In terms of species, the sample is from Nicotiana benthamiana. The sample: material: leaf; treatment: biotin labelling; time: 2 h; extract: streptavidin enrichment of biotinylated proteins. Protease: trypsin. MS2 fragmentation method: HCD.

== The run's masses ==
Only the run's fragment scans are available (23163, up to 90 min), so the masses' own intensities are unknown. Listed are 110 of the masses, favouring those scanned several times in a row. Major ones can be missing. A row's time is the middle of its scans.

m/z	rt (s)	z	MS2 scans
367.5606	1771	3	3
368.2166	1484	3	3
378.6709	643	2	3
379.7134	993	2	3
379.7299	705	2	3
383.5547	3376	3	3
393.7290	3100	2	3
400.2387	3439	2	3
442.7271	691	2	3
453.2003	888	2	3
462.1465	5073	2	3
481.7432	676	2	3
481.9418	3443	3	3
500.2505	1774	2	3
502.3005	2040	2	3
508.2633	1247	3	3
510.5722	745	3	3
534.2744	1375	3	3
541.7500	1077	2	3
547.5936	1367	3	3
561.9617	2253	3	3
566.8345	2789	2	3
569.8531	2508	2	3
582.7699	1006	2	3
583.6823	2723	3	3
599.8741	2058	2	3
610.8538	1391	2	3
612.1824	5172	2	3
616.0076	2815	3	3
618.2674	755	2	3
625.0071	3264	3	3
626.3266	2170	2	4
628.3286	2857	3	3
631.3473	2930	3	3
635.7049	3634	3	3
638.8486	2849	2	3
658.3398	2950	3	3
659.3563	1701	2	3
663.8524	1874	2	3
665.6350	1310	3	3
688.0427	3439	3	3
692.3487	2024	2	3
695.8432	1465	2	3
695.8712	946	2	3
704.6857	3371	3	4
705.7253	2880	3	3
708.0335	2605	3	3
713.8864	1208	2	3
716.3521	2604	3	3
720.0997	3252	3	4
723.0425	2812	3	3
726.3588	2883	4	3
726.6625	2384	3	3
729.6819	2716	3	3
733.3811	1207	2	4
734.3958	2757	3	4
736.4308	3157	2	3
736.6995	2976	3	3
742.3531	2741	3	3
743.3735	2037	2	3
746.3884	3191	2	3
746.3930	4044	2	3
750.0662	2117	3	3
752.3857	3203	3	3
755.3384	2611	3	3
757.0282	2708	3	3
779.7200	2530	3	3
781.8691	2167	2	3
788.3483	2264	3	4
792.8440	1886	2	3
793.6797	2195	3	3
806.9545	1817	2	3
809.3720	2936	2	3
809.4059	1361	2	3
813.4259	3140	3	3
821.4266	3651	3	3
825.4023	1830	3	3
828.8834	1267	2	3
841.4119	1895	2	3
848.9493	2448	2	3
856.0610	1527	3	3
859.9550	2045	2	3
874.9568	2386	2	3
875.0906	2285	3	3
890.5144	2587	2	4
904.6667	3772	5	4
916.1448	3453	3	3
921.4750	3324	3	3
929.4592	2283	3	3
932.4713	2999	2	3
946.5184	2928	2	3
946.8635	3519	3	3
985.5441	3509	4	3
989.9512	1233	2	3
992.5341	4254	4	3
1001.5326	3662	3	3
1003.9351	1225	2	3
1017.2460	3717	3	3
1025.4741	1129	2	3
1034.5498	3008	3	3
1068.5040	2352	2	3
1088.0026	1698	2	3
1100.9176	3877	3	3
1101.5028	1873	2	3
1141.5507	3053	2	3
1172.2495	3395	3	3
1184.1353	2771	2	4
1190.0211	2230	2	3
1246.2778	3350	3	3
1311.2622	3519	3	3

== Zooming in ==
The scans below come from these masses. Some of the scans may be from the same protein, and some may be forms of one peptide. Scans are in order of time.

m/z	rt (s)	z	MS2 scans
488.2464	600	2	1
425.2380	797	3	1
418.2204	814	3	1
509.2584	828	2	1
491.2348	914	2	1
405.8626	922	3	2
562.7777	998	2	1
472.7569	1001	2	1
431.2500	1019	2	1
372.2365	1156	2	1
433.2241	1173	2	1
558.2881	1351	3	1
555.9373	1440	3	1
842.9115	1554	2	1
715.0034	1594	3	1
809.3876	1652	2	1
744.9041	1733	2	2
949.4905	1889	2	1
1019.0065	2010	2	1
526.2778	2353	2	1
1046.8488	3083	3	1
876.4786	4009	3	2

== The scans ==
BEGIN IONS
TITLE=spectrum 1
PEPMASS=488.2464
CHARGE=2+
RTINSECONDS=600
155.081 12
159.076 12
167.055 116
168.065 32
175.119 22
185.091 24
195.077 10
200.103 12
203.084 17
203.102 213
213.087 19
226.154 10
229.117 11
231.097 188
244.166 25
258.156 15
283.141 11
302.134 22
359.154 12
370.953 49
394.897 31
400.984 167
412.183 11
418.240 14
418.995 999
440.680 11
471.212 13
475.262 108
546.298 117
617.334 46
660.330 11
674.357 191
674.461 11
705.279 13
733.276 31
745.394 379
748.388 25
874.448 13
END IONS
Assignments: 175.119 = y(1), 418.240 = y(4), 475.262 = y(5), 546.298 = y(6), 617.334 = y(7), 674.357 = y(8), 745.394 = y(9), 231.097 = b(2), 302.134 = b(3), 359.154 = b(4), 258.156 = y(2)-H2O, 213.087 = b(2)-H2O, 412.183 = b(5)-H2O, 203.102 = a(2), 200.103 = int(AGA)
Best candidate: TEAGAAGAATR, probability 99%
Source protein: serine--tRNA ligase (LOC104249443, A0A1U7YZN4, Nicotiana sylvestris)

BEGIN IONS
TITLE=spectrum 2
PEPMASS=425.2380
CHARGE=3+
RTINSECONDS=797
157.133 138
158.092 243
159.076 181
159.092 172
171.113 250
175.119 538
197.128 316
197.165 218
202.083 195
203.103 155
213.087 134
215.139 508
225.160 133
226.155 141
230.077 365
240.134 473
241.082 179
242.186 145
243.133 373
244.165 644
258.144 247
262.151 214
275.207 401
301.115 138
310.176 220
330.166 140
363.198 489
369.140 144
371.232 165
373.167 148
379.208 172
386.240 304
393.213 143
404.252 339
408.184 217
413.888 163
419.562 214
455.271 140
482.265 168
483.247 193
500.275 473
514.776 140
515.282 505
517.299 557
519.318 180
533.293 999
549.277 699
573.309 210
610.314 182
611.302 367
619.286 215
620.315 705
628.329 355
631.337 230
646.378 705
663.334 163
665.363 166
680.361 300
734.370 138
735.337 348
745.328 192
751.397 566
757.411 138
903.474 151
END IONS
Assignments: 275.207 = y(2), 404.252 = y(3), 533.293 = y(4), 646.378 = y(5), 903.474 = y(7), 573.309 = y(9)^2+, 242.186 = b(2), 371.232 = b(3), 500.275 = b(4), 628.329 = b(5), 386.240 = y(3)-H2O, 515.282 = y(4)-H2O, 258.144 = y(4)-H2O^2+, 757.411 = y(6)-NH3, 379.208 = y(6)-NH3^2+, 225.160 = b(2)-NH3, 482.265 = b(4)-H2O, 483.247 = b(4)-NH3, 610.314 = b(5)-H2O, 611.302 = b(5)-NH3, 419.562 = parent-NH3^3+
Best candidate: KLEEQLEEKK, probability 99%
Source protein: Remorin (LOC107810092, A0A076L1Z5, Nicotiana tabacum)

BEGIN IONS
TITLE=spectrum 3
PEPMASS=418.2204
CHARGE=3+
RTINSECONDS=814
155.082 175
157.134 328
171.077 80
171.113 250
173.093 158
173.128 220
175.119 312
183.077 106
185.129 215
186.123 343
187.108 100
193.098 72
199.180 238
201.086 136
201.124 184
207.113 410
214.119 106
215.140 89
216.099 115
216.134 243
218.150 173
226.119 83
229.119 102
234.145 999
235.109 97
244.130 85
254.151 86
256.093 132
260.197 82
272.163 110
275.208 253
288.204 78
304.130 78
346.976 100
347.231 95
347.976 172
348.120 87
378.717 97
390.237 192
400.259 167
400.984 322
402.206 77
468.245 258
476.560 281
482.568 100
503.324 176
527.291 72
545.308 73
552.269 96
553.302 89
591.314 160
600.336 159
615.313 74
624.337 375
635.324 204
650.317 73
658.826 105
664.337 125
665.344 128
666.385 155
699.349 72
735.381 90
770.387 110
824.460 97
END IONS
Assignments: 275.208 = y(2), 390.237 = y(3), 503.324 = y(4), 666.385 = y(5), 824.460 = y(7), 201.086 = b(2), 187.108 = y(3)-NH3^2+, 468.245 = y(8)-H2O^2+, 553.302 = y(10)-H2O^2+, 183.077 = b(2)-H2O, 173.093 = a(2), 272.163 = a(3)
Best candidate: EAVEGTYIDKK, probability 95%; EAIEGSYIDKK, probability 5%
Source protein: 40S ribosomal protein S11 (LOC104216457, A0A1U7VEL4, Nicotiana sylvestris)

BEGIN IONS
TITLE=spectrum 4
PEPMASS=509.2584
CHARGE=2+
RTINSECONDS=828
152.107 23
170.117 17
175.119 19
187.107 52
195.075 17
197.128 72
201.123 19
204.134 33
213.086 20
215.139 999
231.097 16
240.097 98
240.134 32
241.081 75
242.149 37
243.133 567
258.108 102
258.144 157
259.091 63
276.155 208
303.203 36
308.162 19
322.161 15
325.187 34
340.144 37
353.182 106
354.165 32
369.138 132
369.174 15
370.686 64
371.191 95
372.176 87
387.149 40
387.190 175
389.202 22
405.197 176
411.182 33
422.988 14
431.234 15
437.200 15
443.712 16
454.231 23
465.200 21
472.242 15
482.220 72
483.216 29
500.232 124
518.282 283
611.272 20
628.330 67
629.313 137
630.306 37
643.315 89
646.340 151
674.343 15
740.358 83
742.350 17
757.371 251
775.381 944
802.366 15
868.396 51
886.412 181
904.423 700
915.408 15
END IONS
Assignments: 276.155 = y(2), 405.197 = y(3), 518.282 = y(4), 646.340 = y(5), 775.381 = y(6), 904.423 = y(7), 243.133 = b(2), 372.176 = b(3), 500.232 = b(4), 258.144 = y(2)-H2O, 387.190 = y(3)-H2O, 628.330 = y(5)-H2O, 629.313 = y(5)-NH3, 757.371 = y(6)-H2O, 886.412 = y(7)-H2O, 443.712 = y(7)-H2O^2+, 354.165 = b(3)-H2O, 482.220 = b(4)-H2O, 215.139 = a(2), 472.242 = a(4), 231.097 = int(EE-CO), 240.097 = int(EQ-H2O), 241.081 = int(EE-H2O), 242.149 = int(QL), 258.108 = int(EQ), 259.091 = int(EE), 353.182 = int(EQL-H2O), 369.138 = int(EEQ-H2O), 371.191 = int(EQL), 387.149 = int(EEQ)
Best candidate: LEEQLEEK, probability 99%
Source protein: Remorin (LOC107810092, A0A076L1Z5, Nicotiana tabacum)

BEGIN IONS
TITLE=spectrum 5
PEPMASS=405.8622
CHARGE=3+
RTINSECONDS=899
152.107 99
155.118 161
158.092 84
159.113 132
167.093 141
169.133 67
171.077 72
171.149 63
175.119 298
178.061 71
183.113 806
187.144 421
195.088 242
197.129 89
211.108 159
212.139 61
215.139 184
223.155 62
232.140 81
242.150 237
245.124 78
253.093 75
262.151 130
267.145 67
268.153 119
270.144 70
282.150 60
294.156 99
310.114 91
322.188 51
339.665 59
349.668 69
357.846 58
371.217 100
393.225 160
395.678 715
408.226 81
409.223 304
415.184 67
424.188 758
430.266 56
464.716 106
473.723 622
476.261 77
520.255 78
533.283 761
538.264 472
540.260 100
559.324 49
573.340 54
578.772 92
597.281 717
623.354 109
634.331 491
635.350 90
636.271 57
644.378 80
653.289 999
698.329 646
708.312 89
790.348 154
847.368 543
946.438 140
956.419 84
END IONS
Assignments: 175.119 = y(1), 322.188 = y(2), 540.260 = y(4), 956.419 = y(8), 158.092 = y(1)-NH3, 653.289 = y(5)-H2O
Best candidate: MKVGEMSMFR, probability 45%
Source protein: Uncharacterized protein LOC142178921 (LOC142178921, A0AC58U651, Nicotiana tabacum), if the peptide is right

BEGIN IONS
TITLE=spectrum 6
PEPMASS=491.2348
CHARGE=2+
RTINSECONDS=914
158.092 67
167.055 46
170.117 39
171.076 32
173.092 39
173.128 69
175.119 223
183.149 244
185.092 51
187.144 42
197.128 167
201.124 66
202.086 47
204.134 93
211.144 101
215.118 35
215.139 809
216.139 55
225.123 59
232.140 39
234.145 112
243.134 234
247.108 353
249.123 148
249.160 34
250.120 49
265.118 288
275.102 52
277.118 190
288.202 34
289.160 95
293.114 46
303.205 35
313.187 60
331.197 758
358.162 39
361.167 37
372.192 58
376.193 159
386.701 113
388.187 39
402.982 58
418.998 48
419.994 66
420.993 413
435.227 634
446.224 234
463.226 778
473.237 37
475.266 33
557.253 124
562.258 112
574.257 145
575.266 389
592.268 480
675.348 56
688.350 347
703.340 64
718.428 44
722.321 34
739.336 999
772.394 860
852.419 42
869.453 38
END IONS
Assignments: 175.119 = y(1), 232.140 = y(2), 289.160 = y(3), 376.193 = y(4), 463.226 = y(5), 592.268 = y(6), 739.336 = y(7), 852.419 = y(8), 243.134 = b(2), 158.092 = y(1)-NH3, 574.257 = y(6)-H2O, 361.167 = y(7)-H2O^2+, 225.123 = b(2)-H2O, 372.192 = b(3)-H2O, 215.139 = a(2)
Best candidate: EIFESSGGR, probability 99%
Source protein: D-3-phosphoglycerate dehydrogenase (LOC104210880, A0A1U7UZI5, Nicotiana sylvestris)

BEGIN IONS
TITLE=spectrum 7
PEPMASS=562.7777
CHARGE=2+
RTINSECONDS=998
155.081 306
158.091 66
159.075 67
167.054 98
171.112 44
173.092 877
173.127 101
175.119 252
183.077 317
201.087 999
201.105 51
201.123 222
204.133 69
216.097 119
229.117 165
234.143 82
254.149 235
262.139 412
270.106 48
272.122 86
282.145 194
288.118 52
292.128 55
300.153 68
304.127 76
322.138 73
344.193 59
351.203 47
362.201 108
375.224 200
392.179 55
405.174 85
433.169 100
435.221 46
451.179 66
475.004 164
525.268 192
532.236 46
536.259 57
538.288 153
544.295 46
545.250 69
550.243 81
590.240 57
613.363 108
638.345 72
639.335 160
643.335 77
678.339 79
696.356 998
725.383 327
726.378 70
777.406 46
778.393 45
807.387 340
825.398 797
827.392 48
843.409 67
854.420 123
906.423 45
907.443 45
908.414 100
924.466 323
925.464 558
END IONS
Compared with scan 3, this peptide measures about 128.10 Da lighter. Shared peaks include that scan's b(2). Shifted by that mass: scan 3's y(3) to 262.139 (y(2) here), y(4) to 375.224 (y(3) here), y(5) to 538.288 (y(4) here), y(7) to 696.356 (y(6) here).
Assignments: 262.139 = y(2), 375.224 = y(3), 538.288 = y(4), 639.335 = y(5), 696.356 = y(6), 825.398 = y(7), 924.466 = y(8), 201.087 = b(2), 300.153 = b(3), 678.339 = y(6)-H2O, 807.387 = y(7)-H2O, 907.443 = y(8)-NH3, 183.077 = b(2)-H2O, 282.145 = b(3)-H2O, 173.092 = a(2), 159.075 = int(GT), 171.112 = int(AV), 201.123 = int(VE-CO), 229.117 = int(VE), 270.106 = int(EGT-H2O), 288.118 = int(EGT), 304.127 = int(GTY-H2O), 322.138 = int(GTY), 392.179 = int(YID), 435.221 = int(GTYI), 451.179 = int(EGTY)
Best candidate: EAVEGTYIDK, probability 99%
Source protein: 40S ribosomal protein S11 (LOC104216457, A0A1U7VEL4, Nicotiana sylvestris)

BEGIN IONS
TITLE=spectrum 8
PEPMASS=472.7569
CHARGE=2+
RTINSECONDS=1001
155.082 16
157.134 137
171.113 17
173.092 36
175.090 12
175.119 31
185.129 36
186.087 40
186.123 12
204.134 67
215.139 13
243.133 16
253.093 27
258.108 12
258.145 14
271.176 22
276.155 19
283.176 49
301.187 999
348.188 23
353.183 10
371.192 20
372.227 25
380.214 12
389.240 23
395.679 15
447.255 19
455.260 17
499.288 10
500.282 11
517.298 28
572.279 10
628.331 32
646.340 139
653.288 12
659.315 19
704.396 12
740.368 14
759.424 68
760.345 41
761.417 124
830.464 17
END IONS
Assignments: 276.155 = y(2), 389.240 = y(3), 517.298 = y(4), 646.340 = y(5), 759.424 = y(6), 380.214 = y(6)^2+, 830.464 = y(7), 186.087 = b(3), 258.145 = y(2)-H2O, 499.288 = y(4)-H2O, 628.331 = y(5)-H2O
Best candidate: GGAIEQLEK, probability 99%
Source protein: ATP synthase subunit b, chloroplastic (atpF, Q3C1H3, Nicotiana sylvestris)
Probable second peptide in the scan: ALGGSIVGSGK, 2+, precursor 473.27. Ions: 185.129 = b(2), 204.134 = y(2), 348.188 = y(4), 447.255 = y(5), 704.396 = y(8), 761.417 = y(9)

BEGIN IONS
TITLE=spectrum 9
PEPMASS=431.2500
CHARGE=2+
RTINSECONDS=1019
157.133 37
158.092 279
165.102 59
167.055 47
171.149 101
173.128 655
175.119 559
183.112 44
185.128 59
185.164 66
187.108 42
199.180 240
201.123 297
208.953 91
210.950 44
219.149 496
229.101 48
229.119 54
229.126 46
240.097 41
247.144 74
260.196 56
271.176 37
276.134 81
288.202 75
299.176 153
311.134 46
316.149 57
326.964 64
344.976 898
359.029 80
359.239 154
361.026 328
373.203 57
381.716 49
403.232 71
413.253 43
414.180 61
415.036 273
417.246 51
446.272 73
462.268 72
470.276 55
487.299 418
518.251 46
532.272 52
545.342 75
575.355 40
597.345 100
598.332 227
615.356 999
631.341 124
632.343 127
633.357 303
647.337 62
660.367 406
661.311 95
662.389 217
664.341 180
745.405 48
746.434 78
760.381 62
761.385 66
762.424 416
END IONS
Assignments: 175.119 = y(1), 288.202 = y(2), 359.239 = y(3), 487.299 = y(4), 615.356 = y(5), 762.424 = y(6), 381.716 = y(6)^2+, 247.144 = b(2), 158.092 = y(1)-NH3, 271.176 = y(2)-NH3, 470.276 = y(4)-NH3, 598.332 = y(5)-NH3, 745.405 = y(6)-NH3, 373.203 = y(6)-NH3^2+, 219.149 = a(2)
Best candidate: VFQQALR, probability 99%
Source protein: ATP synthase subunit b, chloroplastic (atpF, Q3C1H3, Nicotiana sylvestris)

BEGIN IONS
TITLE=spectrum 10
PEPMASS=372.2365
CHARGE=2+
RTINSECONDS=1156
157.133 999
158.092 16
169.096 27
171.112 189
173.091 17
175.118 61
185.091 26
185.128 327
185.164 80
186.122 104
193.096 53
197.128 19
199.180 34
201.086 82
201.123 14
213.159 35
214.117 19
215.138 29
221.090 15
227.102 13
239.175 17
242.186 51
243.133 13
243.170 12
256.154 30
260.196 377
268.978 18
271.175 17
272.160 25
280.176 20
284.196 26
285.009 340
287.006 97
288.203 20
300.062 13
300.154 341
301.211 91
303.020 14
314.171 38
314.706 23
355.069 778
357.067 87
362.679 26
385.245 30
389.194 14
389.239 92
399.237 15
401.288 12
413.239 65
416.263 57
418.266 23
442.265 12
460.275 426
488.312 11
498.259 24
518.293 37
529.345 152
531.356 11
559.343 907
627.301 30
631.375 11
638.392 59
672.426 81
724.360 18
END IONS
Assignments: 260.196 = y(2), 389.239 = y(3), 460.275 = y(4), 559.343 = y(5), 280.176 = y(5)^2+, 672.426 = y(6), 185.128 = b(2), 284.196 = b(3), 242.186 = y(2)-H2O, 243.170 = y(2)-NH3, 442.265 = y(4)-H2O, 157.133 = a(2), 171.112 = int(VA), 173.091 = int(AE-CO), 185.164 = int(LV-CO), 201.086 = int(AE), 213.159 = int(LV), 215.138 = int(EL-CO), 243.133 = int(EL), 300.154 = int(VAE), 314.171 = int(AEL), 413.239 = int(LVAE)
Best candidate: ALVAELK, probability 95%
Source protein: Chaperonin 60 subunit beta 2, chloroplastic (LOC104237729, A0A1U7XDU4, Nicotiana sylvestris)

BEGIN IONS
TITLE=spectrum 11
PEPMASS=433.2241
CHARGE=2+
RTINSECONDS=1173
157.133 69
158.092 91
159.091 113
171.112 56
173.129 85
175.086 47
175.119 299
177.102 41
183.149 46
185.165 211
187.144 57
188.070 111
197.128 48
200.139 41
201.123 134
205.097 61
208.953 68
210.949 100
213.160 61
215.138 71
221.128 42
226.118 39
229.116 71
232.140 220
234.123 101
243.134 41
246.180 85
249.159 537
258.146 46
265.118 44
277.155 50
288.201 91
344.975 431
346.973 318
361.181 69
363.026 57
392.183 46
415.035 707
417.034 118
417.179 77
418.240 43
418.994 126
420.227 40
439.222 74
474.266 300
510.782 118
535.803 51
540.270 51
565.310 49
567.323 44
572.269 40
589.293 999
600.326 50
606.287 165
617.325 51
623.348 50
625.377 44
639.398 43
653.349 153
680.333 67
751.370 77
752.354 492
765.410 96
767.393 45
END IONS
Assignments: 175.119 = y(1), 232.140 = y(2), 361.181 = y(3), 474.266 = y(4), 589.293 = y(5), 752.354 = y(6), 277.155 = b(2), 392.183 = b(3), 158.092 = y(1)-NH3, 572.269 = y(5)-NH3, 249.159 = a(2)
Best candidate: LYDLEGR, probability 99%
Source protein: acetylornithine transaminase (LOC104246380, A0A1U7Y8P3, Nicotiana sylvestris)

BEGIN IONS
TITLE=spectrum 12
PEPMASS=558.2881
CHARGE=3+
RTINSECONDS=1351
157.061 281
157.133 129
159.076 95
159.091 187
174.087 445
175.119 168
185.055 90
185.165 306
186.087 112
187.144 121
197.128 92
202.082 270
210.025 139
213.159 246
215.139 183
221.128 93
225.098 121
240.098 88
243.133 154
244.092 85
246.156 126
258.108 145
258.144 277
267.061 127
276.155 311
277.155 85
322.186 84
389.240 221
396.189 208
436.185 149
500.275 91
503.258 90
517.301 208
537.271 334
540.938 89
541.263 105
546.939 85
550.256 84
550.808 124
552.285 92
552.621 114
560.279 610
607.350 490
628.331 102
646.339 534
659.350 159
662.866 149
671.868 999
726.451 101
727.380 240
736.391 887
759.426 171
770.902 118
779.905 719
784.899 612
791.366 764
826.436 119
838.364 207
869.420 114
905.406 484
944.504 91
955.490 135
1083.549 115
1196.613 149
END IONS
Relative to scan 8, this peptide measures about 728.34 Da heavier. The peaks in common include scan 8's y(2), y(3), y(4), y(5) and y(6).
Assignments: 276.155 = y(2), 389.240 = y(3), 517.301 = y(4), 646.339 = y(5), 759.426 = y(6), 944.504 = y(9), 550.808 = y(10)^2+, 607.350 = y(11)^2+, 671.868 = y(12)^2+, 736.391 = y(13)^2+, 779.905 = y(14)^2+, 202.082 = b(2), 258.144 = y(2)-H2O, 500.275 = y(4)-NH3, 628.331 = y(5)-H2O, 662.866 = y(12)-H2O^2+, 727.380 = y(13)-H2O^2+, 770.902 = y(14)-H2O^2+, 185.055 = b(2)-NH3, 174.087 = a(2), 552.285 = parent-H2O^3+, 186.087 = int(GGA), 215.139 = int(EL-CO), 240.098 = int(EQ-H2O), 243.133 = int(EL), 258.108 = int(EQ), 552.621 = parent-H2O^3+ isotope
Best candidate: NSEELRGGAIEQLEK, probability 99%
Source protein: ATP synthase subunit b, chloroplastic (atpF, Q3C1H3, Nicotiana sylvestris)

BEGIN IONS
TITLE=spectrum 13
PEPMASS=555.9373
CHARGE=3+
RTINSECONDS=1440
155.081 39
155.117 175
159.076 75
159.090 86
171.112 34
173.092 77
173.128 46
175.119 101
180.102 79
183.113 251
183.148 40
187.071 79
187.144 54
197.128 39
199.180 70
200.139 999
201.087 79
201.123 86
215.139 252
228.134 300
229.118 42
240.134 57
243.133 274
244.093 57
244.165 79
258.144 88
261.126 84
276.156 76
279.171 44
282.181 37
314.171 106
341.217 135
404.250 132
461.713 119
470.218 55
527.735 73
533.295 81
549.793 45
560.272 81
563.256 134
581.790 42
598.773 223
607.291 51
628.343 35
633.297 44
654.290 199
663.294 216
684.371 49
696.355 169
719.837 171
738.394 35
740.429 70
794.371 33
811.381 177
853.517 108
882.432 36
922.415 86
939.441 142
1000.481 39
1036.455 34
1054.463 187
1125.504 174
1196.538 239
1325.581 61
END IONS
Assignments: 276.156 = y(2), 404.250 = y(3), 533.295 = y(4), 696.355 = y(5), 811.381 = y(6), 939.441 = y(7), 470.218 = y(7)^2+, 1054.463 = y(8), 527.735 = y(8)^2+, 1125.504 = y(9), 563.256 = y(9)^2+, 1196.538 = y(10), 598.773 = y(10)^2+, 1325.581 = y(11), 663.294 = y(11)^2+, 719.837 = y(12)^2+, 228.134 = b(2), 341.217 = b(3), 258.144 = y(2)-H2O, 922.415 = y(7)-NH3, 461.713 = y(7)-NH3^2+, 1036.455 = y(8)-H2O, 654.290 = y(11)-H2O^2+, 200.139 = a(2), 159.076 = int(AD-CO), 173.092 = int(EA-CO), 187.071 = int(AD), 201.087 = int(EA), 215.139 = int(IE-CO), 243.133 = int(IE), 244.093 = int(DQ), 314.171 = int(IEA)
Best candidate: NLIEAADQDYEKEK, probability 99%
Source protein: Chaperonin 60 subunit beta 2, chloroplastic (LOC104237729, A0A1U7XDU4, Nicotiana sylvestris)

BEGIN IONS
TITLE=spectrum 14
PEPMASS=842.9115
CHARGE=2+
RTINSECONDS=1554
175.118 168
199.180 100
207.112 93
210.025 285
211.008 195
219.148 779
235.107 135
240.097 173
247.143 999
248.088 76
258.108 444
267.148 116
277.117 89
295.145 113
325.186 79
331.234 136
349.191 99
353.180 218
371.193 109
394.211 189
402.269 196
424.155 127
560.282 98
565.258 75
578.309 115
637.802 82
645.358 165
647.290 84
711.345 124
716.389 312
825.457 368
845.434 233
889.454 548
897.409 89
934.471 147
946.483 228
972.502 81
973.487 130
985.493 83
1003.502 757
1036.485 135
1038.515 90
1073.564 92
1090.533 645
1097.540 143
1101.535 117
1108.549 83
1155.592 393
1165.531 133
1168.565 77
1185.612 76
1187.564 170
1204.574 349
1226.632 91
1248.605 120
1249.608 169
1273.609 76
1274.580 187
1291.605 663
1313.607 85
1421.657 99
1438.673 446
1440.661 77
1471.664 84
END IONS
Assignments: 331.234 = y(3), 402.269 = y(4), 645.358 = y(6), 716.389 = y(7), 845.434 = y(8), 946.483 = y(9), 1003.502 = y(10), 1090.533 = y(11), 1204.574 = y(12), 1291.605 = y(13), 1438.673 = y(14), 247.143 = b(2), 394.211 = b(3), 985.493 = y(10)-H2O, 1273.609 = y(13)-H2O, 1274.580 = y(13)-NH3, 1421.657 = y(14)-NH3, 219.148 = a(2), 207.112 = int(FS-CO), 235.107 = int(FS), 267.148 = int(FF-CO), 295.145 = int(FF)
Best candidate: VFFSNSGTEANEAAIK, probability 99%
Source protein: acetylornithine transaminase (LOC104246380, A0A1U7Y8P3, Nicotiana sylvestris)
Probable second peptide in the scan: EQIFEM(ox)PTGGAAIM(ox)R, 2+, precursor 841.90. Ions: 175.118 = y(1), 258.108 = b(2), 371.193 = b(3), 889.454 = y(9), 1036.485 = y(10), 1165.531 = y(11)

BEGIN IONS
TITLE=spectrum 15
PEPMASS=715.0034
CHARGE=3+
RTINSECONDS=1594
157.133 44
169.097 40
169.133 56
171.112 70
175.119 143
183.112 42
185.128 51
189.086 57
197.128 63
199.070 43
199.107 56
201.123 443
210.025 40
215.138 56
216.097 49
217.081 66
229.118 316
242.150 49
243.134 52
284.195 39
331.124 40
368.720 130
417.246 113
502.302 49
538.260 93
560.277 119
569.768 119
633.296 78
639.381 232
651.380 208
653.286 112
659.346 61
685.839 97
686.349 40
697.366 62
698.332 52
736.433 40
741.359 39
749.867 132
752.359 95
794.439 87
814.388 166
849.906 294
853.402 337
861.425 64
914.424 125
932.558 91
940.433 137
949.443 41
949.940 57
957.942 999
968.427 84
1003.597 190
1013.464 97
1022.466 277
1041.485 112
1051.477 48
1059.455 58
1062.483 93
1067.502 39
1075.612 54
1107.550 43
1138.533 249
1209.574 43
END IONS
Assignments: 175.119 = y(1), 417.246 = y(3), 853.402 = y(7), 968.427 = y(8), 1067.502 = y(9), 685.839 = y(11)^2+, 749.867 = y(12)^2+, 814.388 = y(13)^2+, 849.906 = y(14)^2+, 914.424 = y(15)^2+, 957.942 = y(16)^2+, 1022.466 = y(17)^2+, 229.118 = b(2), 741.359 = y(12)-NH3^2+, 1013.464 = y(17)-H2O^2+, 201.123 = a(2), 189.086 = int(ES-CO), 199.070 = int(ES-H2O), 215.138 = int(EI-CO), 217.081 = int(ES), 243.134 = int(EI)
Best candidate: VESEAEQFRVN(deam)GYSEIER, probability 99%
Source protein: ATP synthase subunit b, chloroplastic (atpF, Q3C1H3, Nicotiana sylvestris)

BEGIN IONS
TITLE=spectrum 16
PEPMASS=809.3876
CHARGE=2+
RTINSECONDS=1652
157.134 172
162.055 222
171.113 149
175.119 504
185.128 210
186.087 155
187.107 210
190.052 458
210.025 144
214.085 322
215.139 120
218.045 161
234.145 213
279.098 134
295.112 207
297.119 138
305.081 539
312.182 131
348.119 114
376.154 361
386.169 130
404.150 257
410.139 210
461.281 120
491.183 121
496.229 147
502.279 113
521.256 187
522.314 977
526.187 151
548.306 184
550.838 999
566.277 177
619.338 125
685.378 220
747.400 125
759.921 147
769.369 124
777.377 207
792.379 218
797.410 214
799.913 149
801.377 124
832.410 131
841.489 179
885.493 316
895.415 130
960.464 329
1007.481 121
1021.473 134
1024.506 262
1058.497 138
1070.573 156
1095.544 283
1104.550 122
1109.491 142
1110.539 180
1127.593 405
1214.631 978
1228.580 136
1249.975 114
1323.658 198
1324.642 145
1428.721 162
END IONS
Assignments: 175.119 = y(1), 522.314 = y(4), 685.378 = y(5), 885.493 = y(7), 1070.573 = y(9), 1127.593 = y(10), 1214.631 = y(11), 1428.721 = y(13), 190.052 = b(1), 305.081 = b(2), 404.150 = b(3), 491.183 = b(4), 376.154 = a(3)
Best candidate: (ac)-M(ox)DVSGGQSLYPLHR, probability 99%
Source protein: Phosphoglycerate mutase-like protein 1 isoform X1 (LOC107773222, A0AC58SBK8, Nicotiana tabacum)

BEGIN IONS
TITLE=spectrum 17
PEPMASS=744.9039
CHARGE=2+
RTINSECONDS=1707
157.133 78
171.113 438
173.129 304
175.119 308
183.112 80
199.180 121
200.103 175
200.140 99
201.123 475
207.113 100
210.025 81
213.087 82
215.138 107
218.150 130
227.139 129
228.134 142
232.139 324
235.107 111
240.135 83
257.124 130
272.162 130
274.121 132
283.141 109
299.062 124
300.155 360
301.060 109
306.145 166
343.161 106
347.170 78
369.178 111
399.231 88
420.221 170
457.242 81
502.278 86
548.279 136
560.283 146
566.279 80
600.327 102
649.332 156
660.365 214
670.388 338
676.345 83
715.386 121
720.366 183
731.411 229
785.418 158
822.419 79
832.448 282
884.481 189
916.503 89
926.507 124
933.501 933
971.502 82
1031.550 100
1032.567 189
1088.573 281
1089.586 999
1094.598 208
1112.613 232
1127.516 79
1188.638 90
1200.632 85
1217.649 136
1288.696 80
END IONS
Assignments: 175.119 = y(1), 232.139 = y(2), 347.170 = y(3), 660.365 = y(6), 731.411 = y(7), 832.448 = y(8), 933.501 = y(9), 1032.567 = y(10), 1089.586 = y(11), 1217.649 = y(12), 1288.696 = y(13), 201.123 = b(2), 272.162 = b(3), 457.242 = b(5), 1200.632 = y(12)-NH3, 600.327 = y(12)-H2O^2+, 183.112 = b(2)-H2O, 173.129 = a(2), 200.103 = int(AQ), 257.124 = int(AQG)
Best candidate: SLAQGVTTASIIDGR, probability 99%
Source protein: acetylglutamate kinase (LOC104249575, A0A1U7YMJ1, Nicotiana sylvestris)

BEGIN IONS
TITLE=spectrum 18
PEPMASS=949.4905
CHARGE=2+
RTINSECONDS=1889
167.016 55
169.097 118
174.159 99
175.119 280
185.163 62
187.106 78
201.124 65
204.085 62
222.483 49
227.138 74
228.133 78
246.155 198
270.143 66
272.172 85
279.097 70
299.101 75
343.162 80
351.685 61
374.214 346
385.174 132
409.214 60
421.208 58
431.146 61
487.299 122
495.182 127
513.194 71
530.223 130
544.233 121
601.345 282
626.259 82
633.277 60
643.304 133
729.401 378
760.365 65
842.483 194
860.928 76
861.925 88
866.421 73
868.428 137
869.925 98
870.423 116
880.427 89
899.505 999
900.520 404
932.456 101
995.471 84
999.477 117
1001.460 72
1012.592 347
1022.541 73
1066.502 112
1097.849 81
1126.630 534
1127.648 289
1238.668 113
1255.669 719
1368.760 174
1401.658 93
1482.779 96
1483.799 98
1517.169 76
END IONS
Assignments: 175.119 = y(1), 246.155 = y(2), 374.214 = y(3), 487.299 = y(4), 601.345 = y(5), 729.401 = y(6), 842.483 = y(7), 899.505 = y(8), 1012.592 = y(9), 1126.630 = y(10), 1255.669 = y(11), 1368.760 = y(12), 530.223 = b(6), 643.304 = b(7), 999.477 = b(10), 513.194 = b(6)-NH3, 187.106 = a(2), 228.133 = int(NI)
Best candidate: VDGGSNIENLGLQNIQAR, probability 99%
Source protein: Glutamine-dependent NAD(+) synthetase (LOC104222526, A0A1U7W0D6, Nicotiana sylvestris)

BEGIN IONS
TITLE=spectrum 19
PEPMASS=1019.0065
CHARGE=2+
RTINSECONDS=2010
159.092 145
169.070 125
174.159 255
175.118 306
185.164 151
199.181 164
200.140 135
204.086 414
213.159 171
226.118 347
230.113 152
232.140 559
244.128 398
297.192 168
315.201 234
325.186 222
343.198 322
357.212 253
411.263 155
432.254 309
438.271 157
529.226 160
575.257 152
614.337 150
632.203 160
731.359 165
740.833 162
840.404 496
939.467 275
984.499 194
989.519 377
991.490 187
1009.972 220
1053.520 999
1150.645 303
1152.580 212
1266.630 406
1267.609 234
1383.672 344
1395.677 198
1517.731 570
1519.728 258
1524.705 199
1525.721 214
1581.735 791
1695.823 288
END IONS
Assignments: 175.118 = y(1), 232.140 = y(2), 840.404 = y(7), 939.467 = y(8), 1053.520 = y(9), 1152.580 = y(10), 1266.630 = y(11), 1395.677 = y(12), 1524.705 = y(13), 1581.735 = y(14), 244.128 = b(3), 343.198 = b(4), 984.499 = b(10), 226.118 = b(3)-H2O, 325.186 = b(4)-H2O, 438.271 = b(5)-H2O, 1267.609 = b(13)-NH3, 315.201 = a(4), 185.164 = int(VL-CO), 213.159 = int(VL), 357.212 = int(GSVL), 1525.721 = y(13) isotope
Best candidate: VGSVLGEENVNVSFM(cam)SVGR, probability 70%
Source protein: D-3-phosphoglycerate dehydrogenase (LOC104210880, A0A1U7UZI5, Nicotiana sylvestris), if the peptide is right

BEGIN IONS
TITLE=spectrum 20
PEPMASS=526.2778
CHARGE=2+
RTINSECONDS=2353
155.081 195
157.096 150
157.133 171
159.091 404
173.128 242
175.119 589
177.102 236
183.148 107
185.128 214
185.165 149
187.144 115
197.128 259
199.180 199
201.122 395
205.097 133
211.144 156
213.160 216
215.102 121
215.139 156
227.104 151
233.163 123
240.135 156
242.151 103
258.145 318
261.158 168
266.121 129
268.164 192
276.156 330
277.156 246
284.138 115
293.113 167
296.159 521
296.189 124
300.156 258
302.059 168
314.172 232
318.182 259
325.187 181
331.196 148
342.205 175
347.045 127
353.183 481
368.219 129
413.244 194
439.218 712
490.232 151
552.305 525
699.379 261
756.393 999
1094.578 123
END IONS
Assignments: 276.156 = y(2), 439.218 = y(3), 552.305 = y(4), 699.379 = y(5), 756.393 = y(6), 296.159 = b(3), 353.183 = b(4), 258.145 = y(2)-H2O, 155.081 = a(2), 268.164 = a(3), 325.187 = a(4), 242.151 = int(ALG), 318.182 = int(LGF)
Best candidate: (pyro)-QALGFIYEK, probability 99%
Source protein: Large ribosomal subunit protein bL17c (RPL17, O80363, Nicotiana tabacum)

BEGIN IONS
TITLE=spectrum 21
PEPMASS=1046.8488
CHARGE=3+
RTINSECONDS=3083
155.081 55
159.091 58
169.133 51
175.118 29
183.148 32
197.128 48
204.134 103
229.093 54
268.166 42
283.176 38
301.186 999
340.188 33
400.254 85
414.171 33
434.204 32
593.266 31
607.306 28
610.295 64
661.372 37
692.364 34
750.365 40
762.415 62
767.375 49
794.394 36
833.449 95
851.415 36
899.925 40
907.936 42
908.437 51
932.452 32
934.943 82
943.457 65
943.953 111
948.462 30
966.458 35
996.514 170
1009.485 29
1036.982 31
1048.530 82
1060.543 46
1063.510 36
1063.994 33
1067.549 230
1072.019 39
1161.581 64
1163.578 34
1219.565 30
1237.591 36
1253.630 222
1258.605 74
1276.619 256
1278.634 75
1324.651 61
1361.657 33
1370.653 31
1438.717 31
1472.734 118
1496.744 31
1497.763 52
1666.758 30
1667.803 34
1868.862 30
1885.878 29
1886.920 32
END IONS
Assignments: 204.134 = y(2), 301.186 = y(3), 400.254 = y(4), 661.372 = y(6), 762.415 = y(7), 833.449 = y(8), 996.514 = y(9), 1067.549 = y(10), 1253.630 = y(11), 1324.651 = y(12), 1438.717 = y(13), 155.081 = b(2), 268.166 = b(3), 1060.543 = b(10), 1161.581 = b(11), 1276.619 = b(12), 1472.734 = b(14), 907.936 = b(17)^2+, 1885.878 = b(18), 943.457 = b(18)^2+, 1072.019 = b(20)^2+, 283.176 = y(3)-H2O, 607.306 = b(6)-NH3, 1258.605 = b(12)-H2O, 1868.862 = b(18)-NH3, 934.943 = b(18)-NH3^2+, 1063.510 = b(20)-NH3^2+, 169.133 = int(PV-CO), 197.128 = int(PV), 229.093 = int(NN), 340.188 = int(PLE), 414.171 = int(NNNA), 434.204 = int(ATNF), 610.295 = int(PVNNNA), 159.091 = immonium W, 908.437 = b(17)^2+ isotope, 943.953 = b(18)^2+ isotope
Best candidate: GPLENLADHLTDPVNNNAWAYATNFVPGK, probability 75%

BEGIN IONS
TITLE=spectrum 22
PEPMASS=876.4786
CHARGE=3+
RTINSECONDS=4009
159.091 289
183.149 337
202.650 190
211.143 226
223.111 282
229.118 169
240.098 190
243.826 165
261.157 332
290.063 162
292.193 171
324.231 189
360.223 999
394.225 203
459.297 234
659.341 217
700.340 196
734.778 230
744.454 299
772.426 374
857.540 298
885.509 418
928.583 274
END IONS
Assignments: 261.157 = y(2), 360.223 = y(3), 459.297 = y(4), 744.454 = y(7), 857.540 = y(8), 928.583 = y(9), 659.341 = b(6), 772.426 = b(7), 885.509 = b(8), 183.149 = int(PI-CO), 211.143 = int(PI), 229.118 = int(DI), 324.231 = int(PIL)
Best candidate: N(deam)GYPILIIAEDIEQEALATLVVNK, probability 85%
Source protein: Chaperonin 60 subunit beta 2, chloroplastic (LOC104237729, A0A1U7XDU4, Nicotiana sylvestris)

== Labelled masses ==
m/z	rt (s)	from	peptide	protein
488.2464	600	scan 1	TEAGAAGAATR	serine--tRNA ligase (A0A1U7YZN4)
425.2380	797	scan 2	KLEEQLEEKK	Remorin (A0A076L1Z5)
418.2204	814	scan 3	EAVEGTYIDKK	40S ribosomal protein S11 (A0A1U7VEL4)
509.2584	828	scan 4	LEEQLEEK	Remorin (A0A076L1Z5)
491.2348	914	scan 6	EIFESSGGR	D-3-phosphoglycerate dehydrogenase (A0A1U7UZI5)
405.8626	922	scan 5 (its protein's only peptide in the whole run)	MKVGEMSMFR (only a guess)	Uncharacterized protein LOC142178921 (A0AC58U651), if the peptide is right (rests on one peptide)
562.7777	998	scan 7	EAVEGTYIDK	40S ribosomal protein S11 (A0A1U7VEL4)
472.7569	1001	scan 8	GGAIEQLEK	atpF
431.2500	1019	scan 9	VFQQALR	atpF
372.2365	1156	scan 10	ALVAELK	Chaperonin 60 subunit beta 2, chloroplastic (A0A1U7XDU4)
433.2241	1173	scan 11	LYDLEGR	acetylornithine transaminase (A0A1U7Y8P3)
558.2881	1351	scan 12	NSEELRGGAIEQLEK	atpF
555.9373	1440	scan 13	NLIEAADQDYEKEK	Chaperonin 60 subunit beta 2, chloroplastic (A0A1U7XDU4)
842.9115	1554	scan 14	VFFSNSGTEANEAAIK	acetylornithine transaminase (A0A1U7Y8P3)
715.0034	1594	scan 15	VESEAEQFRVN(deam)GYSEIER	atpF
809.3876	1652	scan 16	(ac)-M(ox)DVSGGQSLYPLHR	Phosphoglycerate mutase-like protein 1 isoform X1 (A0AC58SBK8)
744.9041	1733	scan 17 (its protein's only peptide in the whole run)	SLAQGVTTASIIDGR	acetylglutamate kinase (A0A1U7YMJ1) (rests on one peptide)
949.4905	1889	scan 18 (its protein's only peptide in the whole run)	VDGGSNIENLGLQNIQAR	Glutamine-dependent NAD(+) synthetase (A0A1U7W0D6) (rests on one peptide)
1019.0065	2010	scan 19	VGSVLGEENVNVSFM(cam)SVGR (uncertain)	D-3-phosphoglycerate dehydrogenase (A0A1U7UZI5), if the peptide is right
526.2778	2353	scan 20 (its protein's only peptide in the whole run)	(pyro)-QALGFIYEK	RPL17 (rests on one peptide)
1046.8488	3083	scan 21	GPLENLADHLTDPVNNNAWAYATNFVPGK (uncertain)	-
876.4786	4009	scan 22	N(deam)GYPILIIAEDIEQEALATLVVNK	Chaperonin 60 subunit beta 2, chloroplastic (A0A1U7XDU4)

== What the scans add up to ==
- Scans 2 and 4: 2 peptides of Remorin (LOC107810092, A0A076L1Z5, Nicotiana tabacum). These scans cover residues 106-115 of its 174 residues.
- Scans 3 and 7: 2 peptides of 40S ribosomal protein S11 (LOC104216457, A0A1U7VEL4, Nicotiana sylvestris). These scans cover residues 48-58 of its 159 residues.
- Scans 8, 9, 12 and 15: 4 peptides of ATP synthase subunit b, chloroplastic (atpF, Q3C1H3, Nicotiana sylvestris). These scans cover residues 66-80, 88-105 and 144-150 of its 184 residues.
- Scans 10, 13 and 22: 3 peptides of Chaperonin 60 subunit beta 2, chloroplastic (LOC104237729, A0A1U7XDU4, Nicotiana sylvestris). These scans cover residues 180-186, 296-319 and 404-417 of its 599 residues.
- Scans 11 and 14: 2 peptides of acetylornithine transaminase (LOC104246380, A0A1U7Y8P3, Nicotiana sylvestris). These scans cover residues 91-97 and 157-172 of its 465 residues.